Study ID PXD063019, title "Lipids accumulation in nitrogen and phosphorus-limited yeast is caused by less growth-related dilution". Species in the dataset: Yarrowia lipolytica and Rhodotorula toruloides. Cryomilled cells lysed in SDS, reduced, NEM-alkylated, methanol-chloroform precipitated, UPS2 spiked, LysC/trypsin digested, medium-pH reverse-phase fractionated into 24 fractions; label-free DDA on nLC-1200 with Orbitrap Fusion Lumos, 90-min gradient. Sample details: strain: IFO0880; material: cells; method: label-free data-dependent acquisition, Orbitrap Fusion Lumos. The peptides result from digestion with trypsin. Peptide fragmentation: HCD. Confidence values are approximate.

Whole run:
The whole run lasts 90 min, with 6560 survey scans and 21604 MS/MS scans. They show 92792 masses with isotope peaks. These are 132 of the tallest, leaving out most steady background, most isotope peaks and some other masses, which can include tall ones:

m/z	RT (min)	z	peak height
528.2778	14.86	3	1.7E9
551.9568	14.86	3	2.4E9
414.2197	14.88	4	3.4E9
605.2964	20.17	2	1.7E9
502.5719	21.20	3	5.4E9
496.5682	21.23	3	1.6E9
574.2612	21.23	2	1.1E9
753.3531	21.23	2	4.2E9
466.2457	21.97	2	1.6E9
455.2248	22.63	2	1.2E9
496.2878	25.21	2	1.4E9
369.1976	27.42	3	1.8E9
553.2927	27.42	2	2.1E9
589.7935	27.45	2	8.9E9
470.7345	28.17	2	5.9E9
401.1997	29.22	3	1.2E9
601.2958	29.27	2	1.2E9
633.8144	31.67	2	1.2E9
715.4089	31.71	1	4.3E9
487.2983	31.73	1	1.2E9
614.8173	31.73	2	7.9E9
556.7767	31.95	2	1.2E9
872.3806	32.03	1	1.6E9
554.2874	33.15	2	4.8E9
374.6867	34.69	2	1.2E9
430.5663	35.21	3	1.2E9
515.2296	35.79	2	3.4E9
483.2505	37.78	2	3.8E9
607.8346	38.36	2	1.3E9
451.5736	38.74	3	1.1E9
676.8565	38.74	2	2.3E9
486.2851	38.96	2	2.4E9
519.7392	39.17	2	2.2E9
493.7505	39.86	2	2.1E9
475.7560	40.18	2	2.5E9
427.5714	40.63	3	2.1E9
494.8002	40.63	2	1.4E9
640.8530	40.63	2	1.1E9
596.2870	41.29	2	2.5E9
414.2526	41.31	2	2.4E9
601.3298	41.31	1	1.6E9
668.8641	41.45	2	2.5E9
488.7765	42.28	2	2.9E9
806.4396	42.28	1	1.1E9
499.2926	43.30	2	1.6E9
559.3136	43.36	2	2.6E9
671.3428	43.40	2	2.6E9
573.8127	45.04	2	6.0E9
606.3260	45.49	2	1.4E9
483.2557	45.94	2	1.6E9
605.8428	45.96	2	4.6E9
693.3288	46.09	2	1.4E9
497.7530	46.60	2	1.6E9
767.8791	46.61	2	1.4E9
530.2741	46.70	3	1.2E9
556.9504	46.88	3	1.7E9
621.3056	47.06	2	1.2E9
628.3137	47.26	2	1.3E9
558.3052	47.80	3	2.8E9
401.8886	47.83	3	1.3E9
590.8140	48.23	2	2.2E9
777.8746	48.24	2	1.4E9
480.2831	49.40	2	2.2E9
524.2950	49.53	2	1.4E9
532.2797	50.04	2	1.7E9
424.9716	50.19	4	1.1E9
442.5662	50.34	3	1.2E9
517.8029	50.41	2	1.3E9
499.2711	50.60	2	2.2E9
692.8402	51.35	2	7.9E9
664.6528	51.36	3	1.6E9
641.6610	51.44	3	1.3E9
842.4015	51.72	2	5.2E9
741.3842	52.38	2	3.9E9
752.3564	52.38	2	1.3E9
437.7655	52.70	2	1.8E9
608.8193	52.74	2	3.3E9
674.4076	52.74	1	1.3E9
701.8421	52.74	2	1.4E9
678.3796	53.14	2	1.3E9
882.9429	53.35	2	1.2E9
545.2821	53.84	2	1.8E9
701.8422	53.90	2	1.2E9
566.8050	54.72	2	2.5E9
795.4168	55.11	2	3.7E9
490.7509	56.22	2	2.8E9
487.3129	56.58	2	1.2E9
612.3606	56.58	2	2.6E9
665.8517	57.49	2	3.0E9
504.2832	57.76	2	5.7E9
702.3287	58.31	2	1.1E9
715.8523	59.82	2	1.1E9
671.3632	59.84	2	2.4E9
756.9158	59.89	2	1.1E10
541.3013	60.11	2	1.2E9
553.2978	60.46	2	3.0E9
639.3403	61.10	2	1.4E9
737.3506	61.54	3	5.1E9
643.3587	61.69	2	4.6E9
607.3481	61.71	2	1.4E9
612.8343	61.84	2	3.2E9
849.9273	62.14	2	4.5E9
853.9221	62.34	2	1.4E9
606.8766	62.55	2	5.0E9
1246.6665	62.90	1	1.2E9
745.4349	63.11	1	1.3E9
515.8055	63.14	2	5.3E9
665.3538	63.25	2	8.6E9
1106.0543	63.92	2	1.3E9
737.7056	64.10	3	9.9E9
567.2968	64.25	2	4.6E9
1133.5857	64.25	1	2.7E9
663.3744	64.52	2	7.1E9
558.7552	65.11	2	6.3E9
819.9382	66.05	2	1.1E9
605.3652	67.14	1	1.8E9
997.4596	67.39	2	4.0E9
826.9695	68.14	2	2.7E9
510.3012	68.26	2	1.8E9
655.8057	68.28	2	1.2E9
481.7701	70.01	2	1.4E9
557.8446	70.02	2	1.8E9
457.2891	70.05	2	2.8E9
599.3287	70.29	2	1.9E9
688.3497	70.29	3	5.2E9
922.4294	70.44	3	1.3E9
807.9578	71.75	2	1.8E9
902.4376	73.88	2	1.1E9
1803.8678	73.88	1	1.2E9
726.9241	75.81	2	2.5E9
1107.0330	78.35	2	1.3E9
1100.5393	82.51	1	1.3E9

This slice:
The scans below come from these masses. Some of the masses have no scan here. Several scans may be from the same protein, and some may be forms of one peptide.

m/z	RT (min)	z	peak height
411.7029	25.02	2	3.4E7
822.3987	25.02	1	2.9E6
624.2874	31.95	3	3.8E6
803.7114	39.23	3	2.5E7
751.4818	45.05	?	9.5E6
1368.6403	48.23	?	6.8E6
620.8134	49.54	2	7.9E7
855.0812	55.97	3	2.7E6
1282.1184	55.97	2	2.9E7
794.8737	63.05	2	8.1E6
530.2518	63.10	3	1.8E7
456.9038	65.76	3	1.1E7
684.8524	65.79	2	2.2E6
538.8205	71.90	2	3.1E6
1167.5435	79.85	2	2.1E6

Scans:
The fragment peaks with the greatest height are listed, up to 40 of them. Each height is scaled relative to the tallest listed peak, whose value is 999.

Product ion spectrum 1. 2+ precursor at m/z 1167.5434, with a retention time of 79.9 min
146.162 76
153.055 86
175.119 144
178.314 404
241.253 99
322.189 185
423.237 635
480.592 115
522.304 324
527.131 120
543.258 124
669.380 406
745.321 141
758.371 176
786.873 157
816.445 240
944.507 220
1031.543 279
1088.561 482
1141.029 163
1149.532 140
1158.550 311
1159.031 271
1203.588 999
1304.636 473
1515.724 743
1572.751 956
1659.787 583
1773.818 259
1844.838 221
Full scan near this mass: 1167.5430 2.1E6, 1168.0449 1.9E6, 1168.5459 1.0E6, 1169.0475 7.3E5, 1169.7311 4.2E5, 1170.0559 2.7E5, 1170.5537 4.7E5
Candidates, best first: {"GTLSMANSGPNTN[Deamidated]GSQFFVTFR": "very high, 99%"}
Protein: BY PROTMAP: gi|472581502|gb|EMS19236.1| peptidyl-prolyl cis-trans isomerase-like 2 [Rhodosporidium toruloides NP11] gi|647397046|emb|CDR39813.1| RHTO0S04e10000g1_1 [Rhodosporidium toruloides] (FGENESH: predicted gene_1.407, A0A0K3CBM7)
Labelled peaks:
y1 +R	175.12
y2 +F	322.19
y3 +T	423.24
y4 +V	522.30
y5 +F	669.38
y6 +F	816.45
y7 +Q	944.51
y8 +S	1031.54
y9 +G	1088.56
y10 +N[Deamidated]	1203.59
y11 +T	1304.64
y13 +PN	1515.72
y13++	758.37
y14 +G	1572.75
y14++	786.87
y15 +S	1659.79
y16 +N	1773.82
y17 +A	1844.84
b6-H2O	543.26
b8-NH3	745.32
prec-H2O++	1158.55
prec-NH3++	1159.03

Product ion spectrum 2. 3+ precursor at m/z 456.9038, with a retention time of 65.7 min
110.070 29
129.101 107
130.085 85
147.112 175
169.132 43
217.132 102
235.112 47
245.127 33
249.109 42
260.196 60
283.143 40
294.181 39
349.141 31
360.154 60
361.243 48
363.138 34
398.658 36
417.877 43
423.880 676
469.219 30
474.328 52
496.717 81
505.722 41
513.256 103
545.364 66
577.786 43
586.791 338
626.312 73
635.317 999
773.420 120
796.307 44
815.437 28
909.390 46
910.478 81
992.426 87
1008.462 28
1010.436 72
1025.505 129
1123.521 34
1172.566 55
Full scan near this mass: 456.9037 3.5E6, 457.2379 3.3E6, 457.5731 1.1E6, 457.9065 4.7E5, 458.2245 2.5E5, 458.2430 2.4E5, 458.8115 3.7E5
Candidates, best first: {"VPFDHC[Nethylmaleimide]ALTLK": "very high, 99%"}
Protein: BY PROTMAP: gi|472581502|gb|EMS19236.1| peptidyl-prolyl cis-trans isomerase-like 2 [Rhodosporidium toruloides NP11] gi|647397046|emb|CDR39813.1| RHTO0S04e10000g1_1 [Rhodosporidium toruloides] (FGENESH: predicted gene_1.407, A0A0K3CBM7)
Labelled peaks:
y1 +K	147.11
y2 +L	260.20
y3 +T	361.24
y4 +L	474.33
y5 +A	545.36
y6 +C[Nethylmaleimide]	773.42
y7 +H	910.48
y8 +D	1025.51
y8++	513.26
y9 +F	1172.57
y9++	586.79
y10++ +P	635.32
y10+++	423.88
b8	1008.46
y1-H2O	129.10
y1-NH3	130.09
y9-H2O++	577.79
y10-H2O++	626.31
a2	169.13
int PF-CO	217.13
int PF	245.13
int PFD	360.15
int PFDHC[Nethylmaleimide]A	796.31
Imm-H	110.07

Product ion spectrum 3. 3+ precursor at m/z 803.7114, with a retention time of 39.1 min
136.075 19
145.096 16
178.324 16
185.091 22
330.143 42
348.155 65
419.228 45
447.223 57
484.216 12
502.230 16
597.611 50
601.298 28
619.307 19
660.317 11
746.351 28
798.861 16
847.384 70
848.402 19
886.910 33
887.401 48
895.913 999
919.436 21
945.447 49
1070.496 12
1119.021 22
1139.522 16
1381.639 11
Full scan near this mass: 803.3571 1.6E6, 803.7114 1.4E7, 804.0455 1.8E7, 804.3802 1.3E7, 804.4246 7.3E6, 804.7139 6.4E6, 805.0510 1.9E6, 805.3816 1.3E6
Candidates, best first: {"TAPSYVPPSQGGQGYASTSHFNR": "very high, 99%"}
Protein: BY PROTMAP: gi|472587189|gb|EMS24688.1| plasma membrane SNARE protein [Rhodosporidium toruloides NP11] gi|647394624|emb|CDR35856.1| RHTO0S01e08702g1_1 [Rhodosporidium toruloides] (FGENESH: predicted gene_2.488, A0A0K3C999)
Labelled peaks:
y5	660.32
y7 +ST	848.40
y8 +A	919.44
y10 +GY	1139.52
y15++	798.86
y16++ +P	847.38
y17++ +P	895.91
y18++ +V	945.45
y20++ +SY	1070.50
y21++ +P	1119.02
y21+++	746.35
b6	619.31
y17-H2O++	886.91
y17-NH3++	887.40
b5-H2O	502.23
b6-H2O	601.30
a2	145.10
int PS	185.09
int PSY-H2O	330.14
int PSY	348.16
int PSYV	447.22
Imm-Y	136.08

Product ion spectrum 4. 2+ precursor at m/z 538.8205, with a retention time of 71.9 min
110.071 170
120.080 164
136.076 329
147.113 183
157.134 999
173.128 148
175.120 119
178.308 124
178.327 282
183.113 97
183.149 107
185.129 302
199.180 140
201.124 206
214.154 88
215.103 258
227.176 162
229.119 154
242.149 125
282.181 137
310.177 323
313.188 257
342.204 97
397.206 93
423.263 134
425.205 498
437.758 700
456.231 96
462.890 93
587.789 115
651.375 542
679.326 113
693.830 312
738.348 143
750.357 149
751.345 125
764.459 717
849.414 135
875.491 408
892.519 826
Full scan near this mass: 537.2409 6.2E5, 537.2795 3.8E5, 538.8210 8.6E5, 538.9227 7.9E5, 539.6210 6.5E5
Candidates, best first: {"ALQLIDLYK": "high, 90%"}
Protein: Transaldolase (B0I71DRAFT_135494, A0A1H6PL18, Yarrowia lipolytica)
Labelled peaks:
y1 +K	147.11
y2 +Y	310.18
y3 +L	423.26
y5 +ID	651.38
y6 +L	764.46
y7 +Q	892.52
b2 +AL	185.13
b3 +Q	313.19
y7-NH3	875.49
y7-H2O++	437.76
a2	157.13
int LI-CO	199.18
int ID-CO	201.12
int LQ-CO	214.15
int LI	227.18
int ID	229.12
int LQ	242.15
int LID	342.20
Imm-Y	136.08

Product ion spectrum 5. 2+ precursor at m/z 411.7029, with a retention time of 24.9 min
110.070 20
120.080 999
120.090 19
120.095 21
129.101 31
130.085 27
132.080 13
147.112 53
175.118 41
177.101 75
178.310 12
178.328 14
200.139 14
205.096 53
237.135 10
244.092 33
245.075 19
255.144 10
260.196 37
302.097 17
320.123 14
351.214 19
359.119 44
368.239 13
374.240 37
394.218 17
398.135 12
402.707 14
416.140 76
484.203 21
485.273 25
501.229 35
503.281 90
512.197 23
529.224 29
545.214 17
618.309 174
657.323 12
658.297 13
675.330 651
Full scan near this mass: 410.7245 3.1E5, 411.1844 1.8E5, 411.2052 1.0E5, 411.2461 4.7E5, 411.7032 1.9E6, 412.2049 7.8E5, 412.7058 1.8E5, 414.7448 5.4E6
Candidates, best first: {"FGDENIK": "very high, 99%"}
Protein: Glutathione reductase (AAT19DRAFT_15482, A0A2T0A7E1)
Labelled peaks:
y1 +K	147.11
y2 +I	260.20
y3 +N	374.24
y4 +E	503.28
y5 +D	618.31
y6 +G	675.33
b2 +FG	205.10
b3 +D	320.12
y1-H2O	129.10
y1-NH3	130.09
y4-H2O	485.27
y6-H2O	657.32
y6-NH3	658.30
a2	177.10
int EN	244.09
int DE	245.08
int GDE	302.10
int DEN	359.12
int GDEN	416.14
Imm-F	120.08

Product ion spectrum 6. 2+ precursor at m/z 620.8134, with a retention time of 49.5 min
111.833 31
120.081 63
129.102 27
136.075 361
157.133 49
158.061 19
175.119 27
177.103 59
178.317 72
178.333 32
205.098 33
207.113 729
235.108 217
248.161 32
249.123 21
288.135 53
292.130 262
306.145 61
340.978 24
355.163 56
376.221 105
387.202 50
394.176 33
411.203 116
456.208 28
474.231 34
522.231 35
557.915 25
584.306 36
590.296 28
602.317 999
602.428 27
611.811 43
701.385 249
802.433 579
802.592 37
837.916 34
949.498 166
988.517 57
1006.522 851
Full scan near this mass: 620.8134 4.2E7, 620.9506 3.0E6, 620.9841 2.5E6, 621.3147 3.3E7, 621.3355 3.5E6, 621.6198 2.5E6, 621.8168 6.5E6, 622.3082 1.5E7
Candidates, best first: {"AYGFTVPEGATK": "very high, 99%"}
Protein: Glutathione reductase (AAT19DRAFT_15482, A0A2T0A7E1)
Labelled peaks:
y2 +TK	248.16
y4 +GA	376.22
y6 +PE	602.32
y7 +V	701.39
y8 +T	802.43
y9 +F	949.50
y10 +G	1006.52
b2 +AY	235.11
b3 +G	292.13
y1-H2O	129.10
y6-H2O	584.31
y10-H2O	988.52
b5-H2O	522.23
a2	207.11
prec-H2O++	611.81
int GF-CO	177.10
int GF	205.10
int FT	249.12
int GFT-H2O	288.14
int GFT	306.15
int PEGA	355.16
int PEGAT	456.21
Imm-F	120.08
Imm-Y	136.08

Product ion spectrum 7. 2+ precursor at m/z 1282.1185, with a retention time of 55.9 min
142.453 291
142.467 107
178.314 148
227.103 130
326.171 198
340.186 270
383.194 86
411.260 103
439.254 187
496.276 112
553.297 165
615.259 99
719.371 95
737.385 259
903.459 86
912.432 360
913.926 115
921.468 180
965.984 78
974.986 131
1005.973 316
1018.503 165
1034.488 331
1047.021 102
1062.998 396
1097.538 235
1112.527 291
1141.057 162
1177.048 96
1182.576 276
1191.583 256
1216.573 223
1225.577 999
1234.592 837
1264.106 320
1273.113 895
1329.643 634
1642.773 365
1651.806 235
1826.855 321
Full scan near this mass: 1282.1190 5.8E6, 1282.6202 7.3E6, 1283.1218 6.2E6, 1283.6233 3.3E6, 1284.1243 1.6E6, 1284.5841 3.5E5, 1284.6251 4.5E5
Candidates, best first: {"IPEVGGPSPSPSSHPGPAPSISGTSTY": "very high, 99%"}
Protein: BY PROTMAP: gi|472587189|gb|EMS24688.1| plasma membrane SNARE protein [Rhodosporidium toruloides NP11] gi|647394624|emb|CDR35856.1| RHTO0S01e08702g1_1 [Rhodosporidium toruloides] (FGENESH: predicted gene_2.488, A0A0K3C999)
Labelled peaks:
y6	615.26
y9 +PSI	912.43
y13	1234.59
y17	1642.77
y19 +PS	1826.86
y19++	913.93
y21++ +PS	1005.97
y22++ +G	1034.49
y23++ +G	1063.00
y24++ +V	1112.53
y25++ +E	1177.05
y26++ +P	1225.58
b3 +IPE	340.19
b4 +V	439.25
b5 +G	496.28
b6 +G	553.30
b8 +PS	737.39
b10 +PS	921.47
b14	1329.64
b18	1651.81
b21++ +PSI	974.99
b23++ +SG	1047.02
b24++ +T	1097.54
b25++ +S	1141.06
b26++ +T	1191.58
y13-H2O	1216.57
b8-H2O	719.37
b10-H2O	903.46
b21-H2O++	965.98
b26-H2O++	1182.58
a4	411.26
prec-H2O++	1273.11
int PE	227.10
int PEV	326.17
int PEVG	383.19

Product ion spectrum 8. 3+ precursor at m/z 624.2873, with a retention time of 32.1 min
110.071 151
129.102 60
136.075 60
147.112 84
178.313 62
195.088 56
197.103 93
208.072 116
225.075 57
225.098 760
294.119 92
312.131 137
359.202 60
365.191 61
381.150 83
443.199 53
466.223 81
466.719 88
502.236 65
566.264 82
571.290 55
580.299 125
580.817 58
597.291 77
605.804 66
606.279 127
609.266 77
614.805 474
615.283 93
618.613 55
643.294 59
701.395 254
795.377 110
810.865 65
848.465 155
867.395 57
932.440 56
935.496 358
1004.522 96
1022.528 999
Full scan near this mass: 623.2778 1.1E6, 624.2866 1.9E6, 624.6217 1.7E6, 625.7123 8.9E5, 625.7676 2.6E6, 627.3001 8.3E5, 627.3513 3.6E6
Candidates, best first: no peptide assigned

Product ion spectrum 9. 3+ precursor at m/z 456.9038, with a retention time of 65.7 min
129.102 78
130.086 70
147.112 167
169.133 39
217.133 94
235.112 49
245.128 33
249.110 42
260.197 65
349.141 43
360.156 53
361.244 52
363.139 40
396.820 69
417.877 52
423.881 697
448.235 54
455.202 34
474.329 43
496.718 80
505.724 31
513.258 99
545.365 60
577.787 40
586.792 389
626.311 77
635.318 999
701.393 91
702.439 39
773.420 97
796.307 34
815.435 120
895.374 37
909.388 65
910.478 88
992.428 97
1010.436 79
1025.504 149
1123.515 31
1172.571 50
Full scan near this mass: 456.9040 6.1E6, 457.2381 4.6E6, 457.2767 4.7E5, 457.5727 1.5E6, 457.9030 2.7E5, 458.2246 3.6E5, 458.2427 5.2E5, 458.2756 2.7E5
The same precursor as scan 2 and at about the same time. The peaks in common include scan 2's y6, y7, y8, y8++, y9, y9++, y10++ and y10+++.
Candidates, best first: {"VPFDHC[Nethylmaleimide]ALTLK": "very high, 99%"}
Protein: BY PROTMAP: gi|472581502|gb|EMS19236.1| peptidyl-prolyl cis-trans isomerase-like 2 [Rhodosporidium toruloides NP11] gi|647397046|emb|CDR39813.1| RHTO0S04e10000g1_1 [Rhodosporidium toruloides] (FGENESH: predicted gene_1.407, A0A0K3CBM7)
Labelled peaks:
y1 +K	147.11
y2 +L	260.20
y3 +T	361.24
y4 +L	474.33
y5 +A	545.37
y6 +C[Nethylmaleimide]	773.42
y7 +H	910.48
y8 +D	1025.50
y8++	513.26
y9 +F	1172.57
y9++	586.79
y10++ +P	635.32
y10+++	423.88
b7	895.37
y1-H2O	129.10
y1-NH3	130.09
y9-H2O++	577.79
y10-H2O++	626.31
a2	169.13
int PF-CO	217.13
int PF	245.13
int PFD	360.16
int PFDHC[Nethylmaleimide]A	796.31

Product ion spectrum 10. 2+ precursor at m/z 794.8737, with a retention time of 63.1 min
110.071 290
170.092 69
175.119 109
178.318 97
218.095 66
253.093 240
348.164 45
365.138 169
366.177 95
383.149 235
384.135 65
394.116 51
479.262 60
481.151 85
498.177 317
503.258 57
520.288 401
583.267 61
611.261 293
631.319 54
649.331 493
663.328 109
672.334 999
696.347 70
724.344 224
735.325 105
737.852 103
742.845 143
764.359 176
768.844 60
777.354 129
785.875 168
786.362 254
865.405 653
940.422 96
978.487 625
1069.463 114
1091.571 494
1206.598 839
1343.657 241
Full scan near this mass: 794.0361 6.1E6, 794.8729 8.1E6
Candidates, best first: {"NMHDLLTDEPFTR": "very high, 99%"}
Protein: BY PROTMAP: gi|472581502|gb|EMS19236.1| peptidyl-prolyl cis-trans isomerase-like 2 [Rhodosporidium toruloides NP11] gi|647397046|emb|CDR39813.1| RHTO0S04e10000g1_1 [Rhodosporidium toruloides] (FGENESH: predicted gene_1.407, A0A0K3CBM7)
Labelled peaks:
y1 +R	175.12
y4 +PFT	520.29
y5 +E	649.33
y6 +D	764.36
y7 +T	865.41
y8 +L	978.49
y9 +L	1091.57
y10 +D	1206.60
y11 +H	1343.66
y11++	672.33
y12++ +M	737.85
b3 +NMH	383.15
b4 +D	498.18
b5 +L	611.26
b6 +L	724.34
b8 +TD	940.42
b9 +E	1069.46
y4-NH3	503.26
y5-H2O	631.32
y11-H2O++	663.33
b3-H2O	365.14
b4-NH3	481.15
a2	218.10
a5	583.27
a6	696.35
prec-H2O++	785.88
prec-NH3++	786.36
int HD	253.09
int HDL	366.18
int MHD	384.14
int HDLL	479.26
Imm-H	110.07

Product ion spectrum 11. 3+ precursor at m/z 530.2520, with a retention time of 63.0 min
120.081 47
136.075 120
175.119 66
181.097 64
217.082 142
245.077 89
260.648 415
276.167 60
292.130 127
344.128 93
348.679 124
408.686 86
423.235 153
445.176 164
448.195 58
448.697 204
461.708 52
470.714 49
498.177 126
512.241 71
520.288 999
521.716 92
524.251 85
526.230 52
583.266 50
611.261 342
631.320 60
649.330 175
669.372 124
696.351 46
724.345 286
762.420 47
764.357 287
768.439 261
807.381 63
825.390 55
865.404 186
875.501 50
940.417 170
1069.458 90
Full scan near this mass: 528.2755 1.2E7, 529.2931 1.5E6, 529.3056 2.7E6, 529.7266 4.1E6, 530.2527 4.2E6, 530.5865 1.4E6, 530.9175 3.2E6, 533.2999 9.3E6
Same neutral mass as scan 10, at another charge and at about the same time. The peaks in common include that scan's b6, b8, b9, y1, y4, y5, y6 and y7.
Candidates, best first: {"NMHDLLTDEPFTR": "very high, 99%"}
Protein: BY PROTMAP: gi|472581502|gb|EMS19236.1| peptidyl-prolyl cis-trans isomerase-like 2 [Rhodosporidium toruloides NP11] gi|647397046|emb|CDR39813.1| RHTO0S04e10000g1_1 [Rhodosporidium toruloides] (FGENESH: predicted gene_1.407, A0A0K3CBM7)
Labelled peaks:
y1 +R	175.12
y2 +T	276.17
y3 +F	423.24
y4 +P	520.29
y4++	260.65
y5 +E	649.33
y6 +D	764.36
y7 +T	865.40
b4	498.18
b5 +L	611.26
b6 +L	724.35
b7 +T	825.39
b8 +D	940.42
b8++	470.71
b9 +E	1069.46
y5-H2O	631.32
b7-H2O	807.38
b8-H2O++	461.71
b9-H2O++	526.23
a5	583.27
a6	696.35
prec-H2O+++	524.25
int TD	217.08
int DE	245.08
Imm-F	120.08

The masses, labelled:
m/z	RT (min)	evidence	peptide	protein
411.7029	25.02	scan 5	FGDENIK	Glutathione reductase (A0A2T0A7E1)
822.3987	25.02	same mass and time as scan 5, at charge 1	FGDENIK	Glutathione reductase (A0A2T0A7E1)
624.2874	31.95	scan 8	no label	-
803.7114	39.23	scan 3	TAPSYVPPSQGGQGYASTSHFNR	BY PROTMAP: gi|472587189|gb|EMS24688.1| plasma membrane SNARE protein [Rhodosporidium toruloides NP11] gi|647394624|emb|CDR35856.1| RHTO0S01e08702g1_1 [Rhodosporidium toruloides] (A0A0K3C999)
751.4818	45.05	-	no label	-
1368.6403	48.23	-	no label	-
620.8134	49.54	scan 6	AYGFTVPEGATK	Glutathione reductase (A0A2T0A7E1)
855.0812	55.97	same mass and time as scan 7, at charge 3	IPEVGGPSPSPSSHPGPAPSISGTSTY	BY PROTMAP: gi|472587189|gb|EMS24688.1| plasma membrane SNARE protein [Rhodosporidium toruloides NP11] gi|647394624|emb|CDR35856.1| RHTO0S01e08702g1_1 [Rhodosporidium toruloides] (A0A0K3C999)
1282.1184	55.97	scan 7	IPEVGGPSPSPSSHPGPAPSISGTSTY	BY PROTMAP: gi|472587189|gb|EMS24688.1| plasma membrane SNARE protein [Rhodosporidium toruloides NP11] gi|647394624|emb|CDR35856.1| RHTO0S01e08702g1_1 [Rhodosporidium toruloides] (A0A0K3C999)
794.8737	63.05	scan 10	NMHDLLTDEPFTR	BY PROTMAP: gi|472581502|gb|EMS19236.1| peptidyl-prolyl cis-trans isomerase-like 2 [Rhodosporidium toruloides NP11] gi|647397046|emb|CDR39813.1| RHTO0S04e10000g1_1 [Rhodosporidium toruloides] (A0A0K3CBM7)
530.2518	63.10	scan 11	NMHDLLTDEPFTR	BY PROTMAP: gi|472581502|gb|EMS19236.1| peptidyl-prolyl cis-trans isomerase-like 2 [Rhodosporidium toruloides NP11] gi|647397046|emb|CDR39813.1| RHTO0S04e10000g1_1 [Rhodosporidium toruloides] (A0A0K3CBM7)
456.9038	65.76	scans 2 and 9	VPFDHC[Nethylmaleimide]ALTLK	BY PROTMAP: gi|472581502|gb|EMS19236.1| peptidyl-prolyl cis-trans isomerase-like 2 [Rhodosporidium toruloides NP11] gi|647397046|emb|CDR39813.1| RHTO0S04e10000g1_1 [Rhodosporidium toruloides] (A0A0K3CBM7)
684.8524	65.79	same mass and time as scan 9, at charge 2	VPFDHC[Nethylmaleimide]ALTLK	BY PROTMAP: gi|472581502|gb|EMS19236.1| peptidyl-prolyl cis-trans isomerase-like 2 [Rhodosporidium toruloides NP11] gi|647397046|emb|CDR39813.1| RHTO0S04e10000g1_1 [Rhodosporidium toruloides] (A0A0K3CBM7)
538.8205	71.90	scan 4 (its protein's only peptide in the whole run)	ALQLIDLYK	Transaldolase (A0A1H6PL18) (rests on one peptide)
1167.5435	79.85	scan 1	GTLSMANSGPNTN[Deamidated]GSQFFVTFR	BY PROTMAP: gi|472581502|gb|EMS19236.1| peptidyl-prolyl cis-trans isomerase-like 2 [Rhodosporidium toruloides NP11] gi|647397046|emb|CDR39813.1| RHTO0S04e10000g1_1 [Rhodosporidium toruloides] (A0A0K3CBM7)

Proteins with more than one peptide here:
- Scans 1, 2, 9, 10 and 11: 3 peptides of BY PROTMAP: gi|472581502|gb|EMS19236.1| peptidyl-prolyl cis-trans isomerase-like 2 [Rhodosporidium toruloides NP11] gi|647397046|emb|CDR39813.1| RHTO0S04e10000g1_1 [Rhodosporidium toruloides] (FGENESH: predicted gene_1.407, A0A0K3CBM7). These scans cover residues 40-50, 143-155 and 377-398 of its 571 residues.
- Scans 3 and 7: 2 peptides of BY PROTMAP: gi|472587189|gb|EMS24688.1| plasma membrane SNARE protein [Rhodosporidium toruloides NP11] gi|647394624|emb|CDR35856.1| RHTO0S01e08702g1_1 [Rhodosporidium toruloides] (FGENESH: predicted gene_2.488, A0A0K3C999). These scans cover residues 12-38 and 48-70 of its 388 residues.
- Scans 5 and 6: 2 peptides of Glutathione reductase (AAT19DRAFT_15482, A0A2T0A7E1). These scans cover residues 83-94 and 401-407 of its 490 residues.